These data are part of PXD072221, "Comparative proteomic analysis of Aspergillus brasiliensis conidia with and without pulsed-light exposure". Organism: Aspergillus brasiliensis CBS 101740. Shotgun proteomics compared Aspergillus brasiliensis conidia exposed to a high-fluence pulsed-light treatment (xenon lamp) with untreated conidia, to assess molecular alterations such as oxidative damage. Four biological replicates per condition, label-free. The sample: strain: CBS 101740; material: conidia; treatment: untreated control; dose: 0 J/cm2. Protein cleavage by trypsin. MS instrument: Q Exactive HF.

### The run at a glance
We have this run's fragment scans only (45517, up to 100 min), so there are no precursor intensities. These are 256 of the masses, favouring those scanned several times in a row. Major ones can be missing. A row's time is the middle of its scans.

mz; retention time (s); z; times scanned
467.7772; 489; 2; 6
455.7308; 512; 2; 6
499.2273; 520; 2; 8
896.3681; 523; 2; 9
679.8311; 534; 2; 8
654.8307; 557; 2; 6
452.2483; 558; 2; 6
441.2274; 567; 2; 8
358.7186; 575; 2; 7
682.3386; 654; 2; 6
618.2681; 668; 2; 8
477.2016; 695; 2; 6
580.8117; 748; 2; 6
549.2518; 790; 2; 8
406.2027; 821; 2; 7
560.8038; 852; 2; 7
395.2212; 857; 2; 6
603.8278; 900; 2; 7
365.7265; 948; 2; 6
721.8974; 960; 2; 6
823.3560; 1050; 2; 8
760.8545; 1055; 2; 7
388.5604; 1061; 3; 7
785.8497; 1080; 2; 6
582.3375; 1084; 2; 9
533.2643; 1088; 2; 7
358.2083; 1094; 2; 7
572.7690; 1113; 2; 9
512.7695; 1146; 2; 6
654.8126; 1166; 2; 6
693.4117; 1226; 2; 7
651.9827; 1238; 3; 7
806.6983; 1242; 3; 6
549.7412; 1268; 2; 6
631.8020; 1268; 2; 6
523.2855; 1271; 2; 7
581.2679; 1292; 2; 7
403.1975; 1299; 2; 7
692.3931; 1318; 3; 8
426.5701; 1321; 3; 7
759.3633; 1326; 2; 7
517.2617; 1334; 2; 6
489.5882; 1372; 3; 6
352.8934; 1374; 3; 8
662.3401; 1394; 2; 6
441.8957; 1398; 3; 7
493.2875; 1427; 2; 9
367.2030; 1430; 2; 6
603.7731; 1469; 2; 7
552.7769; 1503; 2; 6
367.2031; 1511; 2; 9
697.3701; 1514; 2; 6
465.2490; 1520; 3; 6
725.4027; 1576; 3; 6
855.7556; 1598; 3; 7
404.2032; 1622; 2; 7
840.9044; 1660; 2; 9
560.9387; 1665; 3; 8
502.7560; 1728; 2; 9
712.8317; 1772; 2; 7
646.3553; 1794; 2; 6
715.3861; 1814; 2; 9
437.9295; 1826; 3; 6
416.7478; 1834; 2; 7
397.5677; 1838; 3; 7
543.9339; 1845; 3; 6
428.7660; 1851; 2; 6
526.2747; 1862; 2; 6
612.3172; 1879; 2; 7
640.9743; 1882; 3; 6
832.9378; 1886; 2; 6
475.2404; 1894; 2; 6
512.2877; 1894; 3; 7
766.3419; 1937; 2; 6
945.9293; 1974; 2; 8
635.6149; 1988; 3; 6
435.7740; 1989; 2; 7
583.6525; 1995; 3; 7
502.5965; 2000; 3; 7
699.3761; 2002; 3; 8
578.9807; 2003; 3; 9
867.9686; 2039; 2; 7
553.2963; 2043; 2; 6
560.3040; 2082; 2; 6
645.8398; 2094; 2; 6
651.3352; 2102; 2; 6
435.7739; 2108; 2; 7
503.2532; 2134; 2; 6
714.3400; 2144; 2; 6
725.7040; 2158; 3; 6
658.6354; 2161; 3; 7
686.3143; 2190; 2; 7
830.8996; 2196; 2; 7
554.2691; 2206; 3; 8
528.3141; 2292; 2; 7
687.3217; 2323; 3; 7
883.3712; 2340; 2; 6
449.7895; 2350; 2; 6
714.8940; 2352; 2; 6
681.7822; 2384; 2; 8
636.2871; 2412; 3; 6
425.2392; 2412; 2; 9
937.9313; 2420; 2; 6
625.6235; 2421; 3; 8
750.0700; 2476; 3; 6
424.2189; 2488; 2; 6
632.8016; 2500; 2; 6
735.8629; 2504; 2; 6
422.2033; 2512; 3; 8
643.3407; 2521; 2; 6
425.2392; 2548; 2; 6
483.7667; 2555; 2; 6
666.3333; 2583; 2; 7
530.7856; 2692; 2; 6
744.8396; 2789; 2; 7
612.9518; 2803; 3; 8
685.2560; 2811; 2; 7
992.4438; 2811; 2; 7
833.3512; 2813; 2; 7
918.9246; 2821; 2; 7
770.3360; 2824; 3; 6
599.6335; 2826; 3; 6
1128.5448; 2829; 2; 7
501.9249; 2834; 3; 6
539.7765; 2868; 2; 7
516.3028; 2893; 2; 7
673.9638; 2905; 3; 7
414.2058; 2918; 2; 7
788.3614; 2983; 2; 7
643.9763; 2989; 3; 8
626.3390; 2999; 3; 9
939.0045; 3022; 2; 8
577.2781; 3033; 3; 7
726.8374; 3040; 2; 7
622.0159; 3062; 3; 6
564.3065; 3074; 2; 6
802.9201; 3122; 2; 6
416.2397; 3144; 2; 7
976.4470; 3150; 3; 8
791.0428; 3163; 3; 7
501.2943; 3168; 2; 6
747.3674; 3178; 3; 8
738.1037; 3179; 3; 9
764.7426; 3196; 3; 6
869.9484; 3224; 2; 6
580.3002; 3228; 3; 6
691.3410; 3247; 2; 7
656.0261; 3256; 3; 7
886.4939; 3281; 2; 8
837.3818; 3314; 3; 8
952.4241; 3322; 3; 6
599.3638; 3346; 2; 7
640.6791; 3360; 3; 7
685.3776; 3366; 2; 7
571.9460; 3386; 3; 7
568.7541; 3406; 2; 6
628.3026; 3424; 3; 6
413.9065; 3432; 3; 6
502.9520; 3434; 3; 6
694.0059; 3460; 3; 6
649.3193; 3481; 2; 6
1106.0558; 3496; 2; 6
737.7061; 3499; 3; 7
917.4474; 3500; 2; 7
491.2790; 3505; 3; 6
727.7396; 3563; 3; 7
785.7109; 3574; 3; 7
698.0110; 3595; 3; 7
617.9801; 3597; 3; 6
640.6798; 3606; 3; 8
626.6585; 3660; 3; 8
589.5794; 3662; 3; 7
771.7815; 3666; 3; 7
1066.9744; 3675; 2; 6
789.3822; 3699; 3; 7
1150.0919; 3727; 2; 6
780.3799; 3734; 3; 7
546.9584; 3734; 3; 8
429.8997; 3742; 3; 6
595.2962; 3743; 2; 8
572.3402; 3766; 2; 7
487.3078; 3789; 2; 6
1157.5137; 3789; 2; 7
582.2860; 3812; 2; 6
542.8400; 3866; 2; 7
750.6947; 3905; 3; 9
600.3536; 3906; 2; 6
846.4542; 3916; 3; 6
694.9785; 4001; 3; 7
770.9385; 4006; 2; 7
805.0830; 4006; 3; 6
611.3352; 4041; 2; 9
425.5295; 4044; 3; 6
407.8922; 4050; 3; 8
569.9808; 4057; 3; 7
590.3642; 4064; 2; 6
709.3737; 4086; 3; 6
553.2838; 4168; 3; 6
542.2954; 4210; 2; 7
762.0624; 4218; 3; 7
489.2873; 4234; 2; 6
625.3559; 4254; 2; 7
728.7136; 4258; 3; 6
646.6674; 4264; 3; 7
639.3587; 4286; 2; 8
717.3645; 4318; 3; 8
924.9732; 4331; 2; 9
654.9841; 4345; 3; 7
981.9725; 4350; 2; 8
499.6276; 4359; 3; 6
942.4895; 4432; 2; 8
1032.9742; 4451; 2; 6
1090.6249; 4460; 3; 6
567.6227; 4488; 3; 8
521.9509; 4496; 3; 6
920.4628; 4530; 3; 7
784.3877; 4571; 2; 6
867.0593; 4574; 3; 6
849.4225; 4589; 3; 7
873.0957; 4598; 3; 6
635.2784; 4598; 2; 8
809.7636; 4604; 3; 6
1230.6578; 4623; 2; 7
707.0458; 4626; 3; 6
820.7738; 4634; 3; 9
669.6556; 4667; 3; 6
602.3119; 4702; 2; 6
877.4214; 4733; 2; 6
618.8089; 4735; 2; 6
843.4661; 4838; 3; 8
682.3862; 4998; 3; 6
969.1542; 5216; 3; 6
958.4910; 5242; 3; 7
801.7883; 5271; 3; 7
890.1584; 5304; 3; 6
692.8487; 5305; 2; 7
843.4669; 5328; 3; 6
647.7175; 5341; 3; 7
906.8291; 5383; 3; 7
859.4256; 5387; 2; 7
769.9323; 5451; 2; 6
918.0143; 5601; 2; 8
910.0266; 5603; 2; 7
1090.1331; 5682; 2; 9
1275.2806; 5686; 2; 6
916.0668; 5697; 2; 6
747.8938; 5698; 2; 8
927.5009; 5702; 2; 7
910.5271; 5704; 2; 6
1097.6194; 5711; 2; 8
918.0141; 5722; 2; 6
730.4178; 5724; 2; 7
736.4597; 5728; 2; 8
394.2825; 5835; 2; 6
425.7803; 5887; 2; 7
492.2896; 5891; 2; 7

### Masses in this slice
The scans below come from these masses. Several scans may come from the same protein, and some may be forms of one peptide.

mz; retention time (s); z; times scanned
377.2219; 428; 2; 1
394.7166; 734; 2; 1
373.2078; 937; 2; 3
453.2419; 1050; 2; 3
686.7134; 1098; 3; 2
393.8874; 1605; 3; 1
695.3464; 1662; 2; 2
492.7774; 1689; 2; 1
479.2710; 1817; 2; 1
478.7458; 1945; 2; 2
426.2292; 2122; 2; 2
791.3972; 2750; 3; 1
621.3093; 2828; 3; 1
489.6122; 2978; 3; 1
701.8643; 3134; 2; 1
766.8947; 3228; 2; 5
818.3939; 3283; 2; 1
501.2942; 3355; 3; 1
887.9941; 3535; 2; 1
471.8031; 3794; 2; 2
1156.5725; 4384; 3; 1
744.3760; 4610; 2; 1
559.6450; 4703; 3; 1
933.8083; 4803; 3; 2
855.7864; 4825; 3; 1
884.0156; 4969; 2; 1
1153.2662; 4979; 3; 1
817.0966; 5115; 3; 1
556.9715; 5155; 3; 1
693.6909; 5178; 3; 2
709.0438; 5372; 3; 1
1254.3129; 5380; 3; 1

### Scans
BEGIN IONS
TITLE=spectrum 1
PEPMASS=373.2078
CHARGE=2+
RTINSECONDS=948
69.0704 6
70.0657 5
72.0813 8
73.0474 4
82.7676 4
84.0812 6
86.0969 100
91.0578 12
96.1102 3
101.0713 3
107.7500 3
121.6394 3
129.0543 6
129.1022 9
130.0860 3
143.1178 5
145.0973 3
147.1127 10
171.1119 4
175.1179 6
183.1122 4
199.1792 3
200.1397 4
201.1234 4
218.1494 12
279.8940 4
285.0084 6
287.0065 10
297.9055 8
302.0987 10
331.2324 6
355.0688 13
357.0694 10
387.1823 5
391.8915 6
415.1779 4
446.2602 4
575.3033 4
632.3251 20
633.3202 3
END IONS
Assignments: {"y1": 147.11, "y2": 218.15, "y3": 331.23, "y4": 446.26, "y5": 575.30, "y6": 632.33, "b2": 171.11, "b4": 415.18, "y1-H2O": 129.10, "y1-NH3": 130.09, "y2-H2O": 200.14, "y2-NH3": 201.12, "a2": 143.12, "internal GED": 302.10, "K-NH3 immonium": 84.08, "L/I immonium": 86.10}
Putative peptide: IGEDIAK
Probability correct: 0.99

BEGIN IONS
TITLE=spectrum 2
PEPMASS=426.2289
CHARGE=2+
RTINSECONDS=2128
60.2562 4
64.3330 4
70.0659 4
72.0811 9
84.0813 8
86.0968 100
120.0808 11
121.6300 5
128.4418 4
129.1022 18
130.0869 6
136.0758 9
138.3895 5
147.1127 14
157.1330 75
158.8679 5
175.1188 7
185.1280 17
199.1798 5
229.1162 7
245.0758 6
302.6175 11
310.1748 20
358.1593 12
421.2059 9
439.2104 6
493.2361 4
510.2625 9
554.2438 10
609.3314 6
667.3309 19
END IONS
Assignments: {"y1": 147.11, "y2": 310.17, "y4": 554.24, "y5": 667.33, "b2": 185.13, "y1-H2O": 129.10, "y1-NH3": 130.09, "y3-H2O": 421.21, "a2": 157.13, "internal LD": 229.12, "internal DE": 245.08, "internal LDE": 358.16, "K-NH3 immonium": 84.08, "L/I immonium": 86.10, "Y immonium": 136.08}
Putative peptide: ALLDEYK
Probability correct: 0.99

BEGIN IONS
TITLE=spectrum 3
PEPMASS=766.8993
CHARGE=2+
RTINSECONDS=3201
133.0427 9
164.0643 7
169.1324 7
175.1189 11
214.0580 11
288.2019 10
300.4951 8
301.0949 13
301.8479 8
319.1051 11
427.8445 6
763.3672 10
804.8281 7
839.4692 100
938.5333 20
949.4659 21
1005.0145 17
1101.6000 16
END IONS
Assignments: {"y1": 175.12, "y8": 839.47, "y9": 938.53, "y10": 1101.60, "b3": 319.11, "b3-H2O": 301.09, "C(cam) immonium": 133.04}
Putative peptide: ASC(+57.02)LYVPIANPATR
Probability correct: 0.90

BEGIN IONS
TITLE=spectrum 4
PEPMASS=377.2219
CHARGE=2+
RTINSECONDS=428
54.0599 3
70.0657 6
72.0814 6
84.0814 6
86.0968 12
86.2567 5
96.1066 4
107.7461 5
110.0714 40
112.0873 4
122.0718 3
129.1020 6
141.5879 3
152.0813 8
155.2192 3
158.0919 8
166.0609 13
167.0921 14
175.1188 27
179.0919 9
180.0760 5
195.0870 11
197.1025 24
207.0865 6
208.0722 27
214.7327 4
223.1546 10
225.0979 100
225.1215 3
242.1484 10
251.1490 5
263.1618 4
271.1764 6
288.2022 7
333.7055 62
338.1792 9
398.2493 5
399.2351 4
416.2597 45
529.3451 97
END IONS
Assignments: {"y1": 175.12, "y4": 416.26, "y5": 529.35, "y6(2+)": 333.71, "b2": 225.10, "b3": 338.18, "y1-NH3": 158.09, "y4-H2O": 398.25, "y4-NH3": 399.24, "b2-H2O": 207.09, "a2": 197.10, "internal HI-CO": 223.15, "internal LGA": 242.15, "internal HI": 251.15, "L/I immonium": 86.10, "H immonium": 110.07, "R-NH3 immonium": 112.09}
Putative peptide: SHILGAR
Probability correct: 0.35
Other candidates: HSILGAR, 0.30; something unlisted, 0.35

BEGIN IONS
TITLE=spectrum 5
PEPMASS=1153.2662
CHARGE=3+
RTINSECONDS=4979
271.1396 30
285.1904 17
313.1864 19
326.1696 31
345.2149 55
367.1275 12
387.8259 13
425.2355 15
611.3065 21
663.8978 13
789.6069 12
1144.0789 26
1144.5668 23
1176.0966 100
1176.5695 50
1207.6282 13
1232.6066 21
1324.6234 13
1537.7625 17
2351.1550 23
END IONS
Assignments: {"y3": 345.21, "y24(2+)": 1232.61, "y29(2+)": 1537.76, "b4": 313.19, "b24": 2351.16, "b24(2+)": 1176.10, "a4": 285.19, "internal PLD": 326.17, "internal PLDV": 425.24}
Putative peptide: AGAIAPLDVWIPAGNTGM(+15.99)EPGKTSFFQALGVPTK
Probability correct: 0.60
Other candidates: something unlisted, 0.40

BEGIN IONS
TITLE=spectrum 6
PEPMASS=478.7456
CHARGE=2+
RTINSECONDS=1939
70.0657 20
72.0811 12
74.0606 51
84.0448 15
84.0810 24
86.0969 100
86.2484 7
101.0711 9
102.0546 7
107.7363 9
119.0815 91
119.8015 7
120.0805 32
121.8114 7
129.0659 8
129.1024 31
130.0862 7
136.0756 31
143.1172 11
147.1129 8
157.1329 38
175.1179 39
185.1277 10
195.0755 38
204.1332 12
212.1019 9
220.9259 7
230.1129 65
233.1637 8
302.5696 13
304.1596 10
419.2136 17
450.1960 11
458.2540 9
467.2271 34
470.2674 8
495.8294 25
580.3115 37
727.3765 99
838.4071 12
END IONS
Assignments: {"y1": 175.12, "y2": 304.16, "y3": 467.23, "y4": 580.31, "y5": 727.38, "b2": 230.11, "y3-NH3": 450.20, "y6-NH3": 838.41, "y6-H2O(2+)": 419.21, "b2-H2O": 212.10, "a1": 74.06, "E-H2O immonium": 84.04, "L/I immonium": 86.10, "Q immonium": 101.07, "E immonium": 102.05, "F immonium": 120.08, "Y immonium": 136.08}
Putative peptide: TQFLYER
Probability correct: 0.99

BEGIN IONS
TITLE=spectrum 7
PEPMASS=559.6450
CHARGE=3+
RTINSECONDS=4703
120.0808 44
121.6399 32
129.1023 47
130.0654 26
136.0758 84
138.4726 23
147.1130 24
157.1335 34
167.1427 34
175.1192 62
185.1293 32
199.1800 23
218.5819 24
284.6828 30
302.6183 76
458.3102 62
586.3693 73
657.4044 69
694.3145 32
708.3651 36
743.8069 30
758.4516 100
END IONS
Assignments: {"y1": 175.12, "y4": 458.31, "y5": 586.37, "y6": 657.40, "y7": 758.45, "b2": 185.13, "a2": 157.13, "Y immonium": 136.08}
Putative peptide: LAYTDEILTAQGLIR
Probability correct: 0.90

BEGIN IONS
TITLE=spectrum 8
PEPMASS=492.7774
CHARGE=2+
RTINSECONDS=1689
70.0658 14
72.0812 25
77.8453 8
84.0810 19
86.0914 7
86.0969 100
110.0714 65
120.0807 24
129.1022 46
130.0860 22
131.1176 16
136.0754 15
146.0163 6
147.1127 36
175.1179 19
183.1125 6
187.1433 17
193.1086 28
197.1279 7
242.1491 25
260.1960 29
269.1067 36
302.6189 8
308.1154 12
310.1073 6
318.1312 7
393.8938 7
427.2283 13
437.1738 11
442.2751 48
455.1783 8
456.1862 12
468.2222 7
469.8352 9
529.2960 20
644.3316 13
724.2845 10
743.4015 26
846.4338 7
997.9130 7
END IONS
Assignments: {"y1": 175.12, "y4": 442.28, "y6": 644.33, "y7": 743.40, "b2": 242.15, "y8-H2O(2+)": 427.23, "P immonium": 70.07, "V immonium": 72.08, "L/I immonium": 86.10}
Putative peptide: IQVSDPVAR
Probability correct: 0.98

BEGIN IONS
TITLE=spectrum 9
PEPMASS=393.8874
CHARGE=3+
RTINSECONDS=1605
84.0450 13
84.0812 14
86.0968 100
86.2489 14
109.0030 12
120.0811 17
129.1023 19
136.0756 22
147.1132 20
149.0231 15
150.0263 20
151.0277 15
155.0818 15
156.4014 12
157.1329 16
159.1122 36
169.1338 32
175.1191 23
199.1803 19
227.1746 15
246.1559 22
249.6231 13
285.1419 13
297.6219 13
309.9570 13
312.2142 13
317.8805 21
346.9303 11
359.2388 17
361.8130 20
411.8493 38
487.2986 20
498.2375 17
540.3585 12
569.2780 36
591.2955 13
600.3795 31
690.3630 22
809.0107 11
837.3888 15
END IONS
Assignments: {"y1": 175.12, "y2": 246.16, "y4": 498.24, "y4(2+)": 249.62, "y5": 569.28, "y5(2+)": 285.14, "E-H2O immonium": 84.05, "L/I immonium": 86.10}
Putative peptide: EAALLIAHDAR
Probability correct: 0.90

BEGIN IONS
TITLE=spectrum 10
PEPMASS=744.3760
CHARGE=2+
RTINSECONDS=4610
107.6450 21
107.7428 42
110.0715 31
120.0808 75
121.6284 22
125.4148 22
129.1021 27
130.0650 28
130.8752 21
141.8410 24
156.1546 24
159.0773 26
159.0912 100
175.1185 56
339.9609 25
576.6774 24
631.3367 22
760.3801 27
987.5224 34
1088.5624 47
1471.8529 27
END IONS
Assignments: {"y1": 175.12, "y5": 631.34, "y6": 760.38, "y8": 987.52, "y9": 1088.56, "W immonium": 159.09}
Putative peptide: GGVWTNIEDEVLR
Probability correct: 0.90

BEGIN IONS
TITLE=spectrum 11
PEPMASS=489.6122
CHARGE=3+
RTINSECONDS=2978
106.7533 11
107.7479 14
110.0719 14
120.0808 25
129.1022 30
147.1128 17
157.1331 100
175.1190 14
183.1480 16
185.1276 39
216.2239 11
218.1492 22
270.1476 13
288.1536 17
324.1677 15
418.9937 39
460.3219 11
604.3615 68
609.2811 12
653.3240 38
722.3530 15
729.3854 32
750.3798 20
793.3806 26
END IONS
Assignments: {"y1": 147.11, "y2": 218.15, "y6": 604.36, "b3": 324.17, "b6": 653.32, "b7": 750.38, "y1-H2O": 129.10, "internal ISS": 288.15, "H immonium": 110.07}
Putative peptide: VSHITDPISSLVAK
Probability correct: 0.90

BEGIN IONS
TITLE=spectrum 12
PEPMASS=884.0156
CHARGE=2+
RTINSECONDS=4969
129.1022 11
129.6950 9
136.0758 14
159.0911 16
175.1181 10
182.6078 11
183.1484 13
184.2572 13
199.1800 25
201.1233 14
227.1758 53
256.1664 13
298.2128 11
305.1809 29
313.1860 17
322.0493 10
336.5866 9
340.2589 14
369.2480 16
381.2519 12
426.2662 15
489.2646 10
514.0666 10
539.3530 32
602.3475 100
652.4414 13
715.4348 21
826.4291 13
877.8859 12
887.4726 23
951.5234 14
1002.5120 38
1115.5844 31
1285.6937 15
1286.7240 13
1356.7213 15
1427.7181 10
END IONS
Assignments: {"y3": 305.18, "y6": 602.35, "y7": 715.43, "y9": 887.47, "y10": 1002.51, "y11": 1115.58, "y13": 1285.69, "y14": 1356.72, "b2": 227.18, "b3": 340.26, "b6": 539.35, "b7": 652.44, "y1-H2O": 129.10, "a2": 199.18, "internal TV": 201.12, "internal IAA": 256.17, "internal LIA": 298.21, "internal IAAG": 313.19, "internal LIAA": 369.25}
Putative peptide: LLIAAGLLDGDIPTVTGK
Probability correct: 0.99

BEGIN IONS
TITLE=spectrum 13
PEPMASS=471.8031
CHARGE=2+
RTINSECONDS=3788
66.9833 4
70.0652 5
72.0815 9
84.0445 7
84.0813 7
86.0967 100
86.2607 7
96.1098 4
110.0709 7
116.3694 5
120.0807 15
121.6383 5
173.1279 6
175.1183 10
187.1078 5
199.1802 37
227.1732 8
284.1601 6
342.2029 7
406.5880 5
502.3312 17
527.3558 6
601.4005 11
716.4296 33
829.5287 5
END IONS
Assignments: {"y1": 175.12, "y4": 502.33, "y5": 601.40, "y6": 716.43, "y7": 829.53, "b2": 227.17, "b3": 342.20, "a2": 199.18, "V immonium": 72.08, "L/I immonium": 86.10}
Putative peptide: LLDVLLTR
Probability correct: 0.99

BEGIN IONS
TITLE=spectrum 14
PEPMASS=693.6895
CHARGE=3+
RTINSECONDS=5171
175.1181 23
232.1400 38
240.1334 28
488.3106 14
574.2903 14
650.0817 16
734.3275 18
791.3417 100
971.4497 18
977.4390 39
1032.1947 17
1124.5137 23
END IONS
Assignments: {"y1": 175.12, "y2": 232.14, "y5": 574.29, "y6": 734.33, "y7": 791.34, "y9": 977.44, "y10": 1124.51, "b3-H2O": 240.13}
Putative peptide: GTVLEILGTAFSVGC(+57.02)QVDGR
Probability correct: 0.90

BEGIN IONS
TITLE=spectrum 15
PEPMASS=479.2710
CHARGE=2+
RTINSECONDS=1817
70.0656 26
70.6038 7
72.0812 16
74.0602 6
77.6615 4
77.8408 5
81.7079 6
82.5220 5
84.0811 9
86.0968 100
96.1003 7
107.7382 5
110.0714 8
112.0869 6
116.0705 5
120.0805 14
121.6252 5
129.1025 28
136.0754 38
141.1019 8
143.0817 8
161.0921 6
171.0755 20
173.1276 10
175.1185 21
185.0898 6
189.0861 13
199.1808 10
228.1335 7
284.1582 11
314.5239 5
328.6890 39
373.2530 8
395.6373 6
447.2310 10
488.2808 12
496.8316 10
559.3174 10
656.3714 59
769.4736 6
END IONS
Assignments: {"y1": 175.12, "y3": 373.25, "y4": 488.28, "y5": 559.32, "y6": 656.37, "y6(2+)": 328.69, "b2": 189.09, "b2-H2O": 171.08, "b3-H2O": 284.16, "a2": 161.09, "P immonium": 70.07, "V immonium": 72.08, "T immonium": 74.06, "L/I immonium": 86.10, "R-NH3 immonium": 112.09}
Putative peptide: STLPADVVR
Probability correct: 0.99

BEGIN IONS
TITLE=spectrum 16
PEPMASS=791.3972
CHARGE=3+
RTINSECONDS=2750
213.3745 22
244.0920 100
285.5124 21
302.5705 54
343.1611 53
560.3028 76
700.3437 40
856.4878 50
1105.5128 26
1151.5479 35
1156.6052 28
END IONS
Assignments: {"y6": 560.30, "y9": 856.49, "y12": 1156.61, "y15(2+)": 700.34, "b2": 244.09, "b3": 343.16}
Putative peptide: NEVAVEFALGGEGNEPAKPAGSTK
Probability correct: 0.90

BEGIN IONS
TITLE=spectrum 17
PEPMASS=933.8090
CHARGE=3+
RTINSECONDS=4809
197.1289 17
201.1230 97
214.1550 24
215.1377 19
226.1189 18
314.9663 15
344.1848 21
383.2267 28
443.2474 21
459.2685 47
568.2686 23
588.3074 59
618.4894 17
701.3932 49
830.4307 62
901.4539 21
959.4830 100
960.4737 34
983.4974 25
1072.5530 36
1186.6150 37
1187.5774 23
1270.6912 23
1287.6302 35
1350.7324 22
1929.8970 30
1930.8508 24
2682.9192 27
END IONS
Assignments: {"y4": 459.27, "y5": 588.31, "y6": 701.39, "y7": 830.43, "y8": 959.48, "y9": 1072.55, "y10": 1186.62, "y11": 1287.63, "y16": 1929.90, "b2": 201.12, "b4-H2O": 383.23, "internal TL-H2O": 197.13, "internal TL": 215.14, "internal VTLE": 443.25}
Putative peptide: SLVTLEVKPWDDETNLEELEANVR
Probability correct: 0.90

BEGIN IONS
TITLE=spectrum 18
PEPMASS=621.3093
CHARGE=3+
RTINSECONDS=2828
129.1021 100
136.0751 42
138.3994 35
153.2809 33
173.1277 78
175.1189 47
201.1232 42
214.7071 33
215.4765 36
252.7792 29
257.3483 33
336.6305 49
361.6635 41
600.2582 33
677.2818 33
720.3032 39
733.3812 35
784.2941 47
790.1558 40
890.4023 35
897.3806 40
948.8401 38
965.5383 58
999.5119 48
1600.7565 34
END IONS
Assignments: {"y1": 175.12, "y6": 784.29, "y7": 897.38, "b2": 201.12, "b9": 965.54, "a2": 173.13}
Putative peptide: SLPRPSVLDIDAM(+15.99)M(+15.99)ER
Probability correct: 0.80
Other candidates: something unlisted, 0.20

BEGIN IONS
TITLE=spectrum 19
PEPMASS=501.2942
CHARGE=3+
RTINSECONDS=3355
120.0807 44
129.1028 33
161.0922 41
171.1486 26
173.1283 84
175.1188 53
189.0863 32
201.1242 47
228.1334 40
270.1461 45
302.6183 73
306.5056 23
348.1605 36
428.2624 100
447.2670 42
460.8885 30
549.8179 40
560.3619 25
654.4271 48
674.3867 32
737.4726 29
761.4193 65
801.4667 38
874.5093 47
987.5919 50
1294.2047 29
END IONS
Assignments: {"y1": 175.12, "y4": 447.27, "y6": 674.39, "y7": 761.42, "y8": 874.51, "y9": 987.59, "b2": 189.09, "y10-NH3(2+)": 549.82, "b3-H2O": 270.15, "a2": 161.09, "internal TV-CO": 173.13, "internal TV": 201.12, "internal VQ": 228.13}
Putative peptide: STVVQLLSNIGSKR
Probability correct: 0.99

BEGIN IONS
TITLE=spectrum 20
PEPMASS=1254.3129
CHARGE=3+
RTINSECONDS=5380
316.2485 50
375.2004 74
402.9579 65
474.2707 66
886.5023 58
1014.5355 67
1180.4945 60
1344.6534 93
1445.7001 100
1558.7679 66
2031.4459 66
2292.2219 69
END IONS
Assignments: {"y3": 375.20, "y4": 474.27, "y8": 886.50, "y12": 1344.65, "y13": 1445.70, "y14": 1558.77}
Putative peptide: VGFLASVQTPTSITAAQDLATELTDDEVDVVVVAER selected as M+1
Probability correct: 0.60
Other candidates: something unlisted, 0.40

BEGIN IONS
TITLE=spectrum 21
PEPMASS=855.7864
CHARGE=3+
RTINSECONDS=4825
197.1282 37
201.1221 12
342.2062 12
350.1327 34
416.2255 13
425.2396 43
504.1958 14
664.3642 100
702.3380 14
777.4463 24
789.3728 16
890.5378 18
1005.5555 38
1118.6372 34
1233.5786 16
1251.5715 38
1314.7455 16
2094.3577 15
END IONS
Assignments: {"y6": 664.36, "y7": 777.45, "y8": 890.54, "y9": 1005.56, "y10": 1118.64, "y12": 1314.75, "b3": 350.13, "b12": 1251.57, "b12-H2O": 1233.58, "internal PV": 197.13, "internal LS": 201.12, "internal PVID": 425.24}
Putative peptide: DAYLSGQKTDTAPVIDLLPLGYSK
Probability correct: 0.90

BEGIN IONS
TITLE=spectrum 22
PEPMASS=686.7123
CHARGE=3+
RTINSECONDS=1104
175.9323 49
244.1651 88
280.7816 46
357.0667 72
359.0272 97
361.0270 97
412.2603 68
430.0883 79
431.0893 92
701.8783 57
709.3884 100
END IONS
Assignments: {"y2": 244.17, "y4": 412.26, "y7": 709.39}
Putative peptide: AGLAESKPAAEPVKPAEPAPK
Probability correct: 0.60
Other candidates: something unlisted, 0.40

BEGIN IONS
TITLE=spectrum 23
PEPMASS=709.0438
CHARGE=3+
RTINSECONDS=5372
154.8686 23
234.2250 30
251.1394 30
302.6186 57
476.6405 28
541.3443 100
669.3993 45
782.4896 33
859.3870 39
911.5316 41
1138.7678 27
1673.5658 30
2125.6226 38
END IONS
Assignments: {"y5": 541.34, "y6": 669.40, "y7": 782.49, "y8": 911.53, "b7": 859.39}
Putative peptide: VWEELSDILEEIQPGVLR
Probability correct: 0.90

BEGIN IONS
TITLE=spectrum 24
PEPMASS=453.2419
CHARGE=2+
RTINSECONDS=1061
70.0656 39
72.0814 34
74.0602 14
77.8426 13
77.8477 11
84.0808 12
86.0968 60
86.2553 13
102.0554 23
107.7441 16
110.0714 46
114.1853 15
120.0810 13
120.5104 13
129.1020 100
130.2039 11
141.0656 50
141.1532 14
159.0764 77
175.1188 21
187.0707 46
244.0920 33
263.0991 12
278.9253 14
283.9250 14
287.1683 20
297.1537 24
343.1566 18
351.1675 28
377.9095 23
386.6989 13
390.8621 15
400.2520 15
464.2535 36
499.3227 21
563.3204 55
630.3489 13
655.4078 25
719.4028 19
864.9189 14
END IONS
Assignments: {"y3": 351.17, "y4": 464.25, "y5": 563.32, "y7": 719.40, "b2": 187.07, "b3": 244.09, "b4": 343.16, "y1-H2O": 129.10, "y3-CH4SO": 287.17, "y4-CH4SO": 400.25, "y5-CH4SO": 499.32, "y7-CH4SO": 655.41, "a2": 159.08, "V immonium": 72.08, "K-NH3 immonium": 84.08, "L/I immonium": 86.10, "E immonium": 102.06}
Putative peptide: GEGVVLM(+15.99)GK
Probability correct: 0.99

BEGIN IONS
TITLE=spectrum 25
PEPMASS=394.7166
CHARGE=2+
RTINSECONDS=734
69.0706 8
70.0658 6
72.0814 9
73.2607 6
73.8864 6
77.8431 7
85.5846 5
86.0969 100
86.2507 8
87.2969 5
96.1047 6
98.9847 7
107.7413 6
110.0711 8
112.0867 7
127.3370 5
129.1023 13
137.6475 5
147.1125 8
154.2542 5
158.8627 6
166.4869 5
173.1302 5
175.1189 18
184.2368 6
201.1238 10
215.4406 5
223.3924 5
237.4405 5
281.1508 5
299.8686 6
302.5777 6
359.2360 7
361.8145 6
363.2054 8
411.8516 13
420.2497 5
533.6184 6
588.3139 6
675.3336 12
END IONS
Assignments: {"y1": 175.12, "y3": 359.24, "y5": 588.31, "y6": 675.33, "b2": 201.12, "a2": 173.13, "L/I immonium": 86.10, "R-NH3 immonium": 112.09}
Putative peptide: ISNDLAR
Probability correct: 0.40
Other candidates: something unlisted, 0.60

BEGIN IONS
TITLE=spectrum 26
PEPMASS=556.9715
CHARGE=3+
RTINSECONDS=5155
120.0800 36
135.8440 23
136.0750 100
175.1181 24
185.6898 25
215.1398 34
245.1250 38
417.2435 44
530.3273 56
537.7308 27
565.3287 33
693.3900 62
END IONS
Assignments: {"y1": 175.12, "y3": 417.24, "y4": 530.33, "y5": 693.39, "b5-H2O": 565.33, "a2": 215.14, "Y immonium": 136.08}
Putative peptide: ELVQIYMVYLLER
Probability correct: 0.90

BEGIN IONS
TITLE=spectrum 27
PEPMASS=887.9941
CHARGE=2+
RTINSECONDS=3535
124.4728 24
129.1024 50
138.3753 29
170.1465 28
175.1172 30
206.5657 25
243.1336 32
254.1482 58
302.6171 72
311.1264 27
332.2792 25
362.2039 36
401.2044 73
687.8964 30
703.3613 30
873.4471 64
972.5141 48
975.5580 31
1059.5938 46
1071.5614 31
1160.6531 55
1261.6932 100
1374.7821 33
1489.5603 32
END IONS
Assignments: {"y4": 362.20, "y10": 1059.59, "y11": 1160.65, "y12": 1261.69, "y13": 1374.78, "y13(2+)": 687.90, "b4": 401.20, "y1-H2O": 129.10, "b3-H2O": 254.15, "internal IE": 243.13}
Putative peptide: GTIEITTDLKLVEAGSK
Probability correct: 0.90

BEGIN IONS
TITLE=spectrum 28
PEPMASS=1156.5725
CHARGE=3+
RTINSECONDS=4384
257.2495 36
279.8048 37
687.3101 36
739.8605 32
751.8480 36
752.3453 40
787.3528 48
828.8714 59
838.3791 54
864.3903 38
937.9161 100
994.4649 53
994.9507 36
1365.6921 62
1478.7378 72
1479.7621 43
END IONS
Assignments: nothing assigned
Putative peptide: no confident match

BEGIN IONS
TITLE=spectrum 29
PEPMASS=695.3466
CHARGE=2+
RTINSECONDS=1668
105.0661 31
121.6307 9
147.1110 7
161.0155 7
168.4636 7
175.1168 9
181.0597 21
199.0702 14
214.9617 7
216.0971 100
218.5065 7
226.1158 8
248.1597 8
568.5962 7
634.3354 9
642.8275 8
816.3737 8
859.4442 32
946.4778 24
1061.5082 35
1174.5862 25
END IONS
Assignments: {"y1": 147.11, "y2": 248.16, "y6": 634.34, "y8": 859.44, "y9": 946.48, "y10": 1061.51, "y11": 1174.59, "b2": 216.10, "y12-H2O(2+)": 642.83, "b2-NH3": 199.07, "internal PQ": 226.12}
Putative peptide: SQLDSPQSDLATK
Probability correct: 0.99

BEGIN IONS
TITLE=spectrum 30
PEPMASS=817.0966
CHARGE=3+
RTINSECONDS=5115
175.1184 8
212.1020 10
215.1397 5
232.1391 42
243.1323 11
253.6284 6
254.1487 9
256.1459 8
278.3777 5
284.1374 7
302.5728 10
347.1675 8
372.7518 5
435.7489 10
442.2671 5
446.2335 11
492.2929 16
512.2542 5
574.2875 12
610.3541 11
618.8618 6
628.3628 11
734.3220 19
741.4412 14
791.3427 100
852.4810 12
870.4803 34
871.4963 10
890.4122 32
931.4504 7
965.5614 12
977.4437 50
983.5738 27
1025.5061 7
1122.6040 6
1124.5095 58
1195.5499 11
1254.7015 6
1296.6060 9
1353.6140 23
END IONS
Against scan 14, this peptide measures about 370.22 Da heavier. The peaks in common include that scan's y1, y2, y5, y6, y7, y9 and y10.
Assignments: {"y1": 175.12, "y2": 232.14, "y3": 347.17, "y4": 446.23, "y5": 574.29, "y6": 734.32, "y7": 791.34, "y8": 890.41, "y9": 977.44, "y10": 1124.51, "y11": 1195.55, "y12": 1296.61, "y13": 1353.61, "b2": 243.13, "b6": 628.36, "b7": 741.44, "b8(2+)": 435.75, "b9": 983.57, "b9(2+)": 492.29, "b5-H2O(2+)": 256.15, "b6-H2O": 610.35, "b8-H2O": 852.48, "b9-H2O": 965.56, "b12-H2O(2+)": 618.86, "a2": 215.14}
Putative peptide: ELKGTVLEILGTAFSVGC(+57.02)QVDGR
Probability correct: 0.99

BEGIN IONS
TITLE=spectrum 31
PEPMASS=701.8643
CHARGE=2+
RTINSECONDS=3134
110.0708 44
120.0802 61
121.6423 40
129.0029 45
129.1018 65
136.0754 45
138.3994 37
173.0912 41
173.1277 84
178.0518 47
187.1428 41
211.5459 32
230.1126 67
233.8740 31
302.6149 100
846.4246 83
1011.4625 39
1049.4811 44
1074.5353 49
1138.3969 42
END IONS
Assignments: {"y7": 846.42, "y9": 1074.54, "b2": 173.09, "b3": 230.11}
Putative peptide: TAGVDLTLDDVQR
Probability correct: 0.90

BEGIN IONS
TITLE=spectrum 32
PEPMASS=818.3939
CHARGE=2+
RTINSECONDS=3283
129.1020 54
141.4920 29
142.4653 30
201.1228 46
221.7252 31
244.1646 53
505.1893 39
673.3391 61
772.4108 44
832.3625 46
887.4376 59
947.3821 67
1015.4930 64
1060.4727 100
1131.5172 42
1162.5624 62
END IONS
Assignments: {"y5": 673.34, "y6": 772.41, "y7": 887.44, "y8": 1015.49, "y9": 1162.56, "b10-H2O": 1131.52}
Putative peptide: STSPTFQDVWSQPR
Probability correct: 0.90

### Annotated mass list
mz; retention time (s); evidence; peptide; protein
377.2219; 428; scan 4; SHILGAR (only a guess); -
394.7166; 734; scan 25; ISNDLAR (only a guess); Catalase (A0A1L9UUP3), if the peptide is right
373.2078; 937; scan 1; IGEDIAK; 60S ribosomal protein L12 (A0A1L9UTF8)
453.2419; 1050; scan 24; GEGVVLM(+15.99)GK; 60S acidic ribosomal protein P0 (A0A1L9UU18)
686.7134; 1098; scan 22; AGLAESKPAAEPVKPAEPAPK (uncertain); Histidine biosynthesis trifunctional protein (A0A1L9URY9), if the peptide is right
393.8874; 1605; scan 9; EAALLIAHDAR; Histone acetyltransferase ESA1 (A0A1L9UV75)
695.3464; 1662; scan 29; SQLDSPQSDLATK; Pre-mRNA-splicing ATP-dependent RNA helicase PRP28 (A0A1L9UHM7)
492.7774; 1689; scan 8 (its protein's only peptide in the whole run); IQVSDPVAR; DNA-directed RNA polymerases I, II, and III subunit RPABC1 (A0A1L9URY1) (rests on one peptide)
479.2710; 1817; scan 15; STLPADVVR; Pre-mRNA-splicing ATP-dependent RNA helicase PRP28 (A0A1L9UHM7)
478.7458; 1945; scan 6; TQFLYER; Pre-mRNA-splicing ATP-dependent RNA helicase PRP28 (A0A1L9UHM7)
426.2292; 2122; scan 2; ALLDEYK; 60S acidic ribosomal protein P0 (A0A1L9UU18)
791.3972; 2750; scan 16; NEVAVEFALGGEGNEPAKPAGSTK; FACT complex subunit POB3 (A0A1L9UL43)
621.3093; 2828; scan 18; SLPRPSVLDIDAM(+15.99)M(+15.99)ER (uncertain); Histone acetyltransferase ESA1 (A0A1L9UV75), if the peptide is right
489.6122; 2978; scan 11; VSHITDPISSLVAK; Histone acetyltransferase ESA1 (A0A1L9UV75)
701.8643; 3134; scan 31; TAGVDLTLDDVQR; dihydroxy-acid dehydratase (A0A1L9UFY6)
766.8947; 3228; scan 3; ASC(+57.02)LYVPIANPATR; Pre-mRNA-splicing ATP-dependent RNA helicase PRP28 (A0A1L9UHM7)
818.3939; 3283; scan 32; STSPTFQDVWSQPR; Catalase (A0A1L9UUP3)
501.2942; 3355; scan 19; STVVQLLSNIGSKR; N-acetyltransferase domain-containing protein (A0A1L9UEC6)
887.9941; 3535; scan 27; GTIEITTDLKLVEAGSK; 60S acidic ribosomal protein P0 (A0A1L9UU18)
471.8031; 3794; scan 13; LLDVLLTR; Uncharacterized protein (A0A1L9UFL2)
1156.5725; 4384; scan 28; unknown; -
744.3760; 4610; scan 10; GGVWTNIEDEVLR; Histone acetyltransferase ESA1 (A0A1L9UV75)
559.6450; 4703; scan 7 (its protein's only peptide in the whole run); LAYTDEILTAQGLIR; Nuclear segregation protein Bfr1 (A0A1L9US09) (rests on one peptide)
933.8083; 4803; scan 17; SLVTLEVKPWDDETNLEELEANVR; Elongation factor 1-beta (A0A1L9UQJ0)
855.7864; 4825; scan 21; DAYLSGQKTDTAPVIDLLPLGYSK; ATP-dependent DNA helicase CHL1 (A0A1L9V387)
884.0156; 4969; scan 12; LLIAAGLLDGDIPTVTGK; dihydroxy-acid dehydratase (A0A1L9UFY6)
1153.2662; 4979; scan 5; AGAIAPLDVWIPAGNTGM(+15.99)EPGKTSFFQALGVPTK (uncertain); 60S acidic ribosomal protein P0 (A0A1L9UU18), if the peptide is right
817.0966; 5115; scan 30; ELKGTVLEILGTAFSVGC(+57.02)QVDGR; 60S ribosomal protein L12 (A0A1L9UTF8)
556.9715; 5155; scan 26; ELVQIYMVYLLER; Pre-mRNA-splicing ATP-dependent RNA helicase PRP28 (A0A1L9UHM7)
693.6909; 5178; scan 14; GTVLEILGTAFSVGC(+57.02)QVDGR; 60S ribosomal protein L12 (A0A1L9UTF8)
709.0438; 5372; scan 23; VWEELSDILEEIQPGVLR; Uncharacterized protein (A0A1L9UFL2)
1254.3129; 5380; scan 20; VGFLASVQTPTSITAAQDLATELTDDEVDVVVVAER selected as M+1 (uncertain); Catalase (A0A1L9UUP3), if the peptide is right

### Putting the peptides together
- Scans 1, 14 and 30: 3 peptides of 60S ribosomal protein L12 (ASPBRDRAFT_27974, A0A1L9UTF8). These scans cover residues 42-48 and 124-146 of its 184 residues.
- Scans 2, 24 and 27: 3 peptides of 60S acidic ribosomal protein P0 (ASPBRDRAFT_120598, A0A1L9UU18). These scans cover residues 17-23, 47-55 and 148-164 of its 312 residues. Scan 5 may belong here too.
- Scans 3, 6, 15, 26 and 29: 5 peptides of Pre-mRNA-splicing ATP-dependent RNA helicase PRP28 (ASPBRDRAFT_55768, A0A1L9UHM7). These scans cover residues 296-302, 338-351, 407-419 and 493-514 of its 1395 residues.
- Scans 9, 10 and 11: 3 peptides of Histone acetyltransferase ESA1 (ASPBRDRAFT_71649, A0A1L9UV75). These scans cover residues 6-18 and 568-592 of its 1302 residues. Scan 18 may belong here too.
- Scans 12 and 31: 2 peptides of dihydroxy-acid dehydratase (ASPBRDRAFT_44784, A0A1L9UFY6). These scans cover residues 333-345 and 379-396 of its 608 residues.
- Scans 13 and 23: 2 peptides of Uncharacterized protein (ASPBRDRAFT_44618, A0A1L9UFL2). These scans cover residues 219-226 and 319-336 of its 339 residues.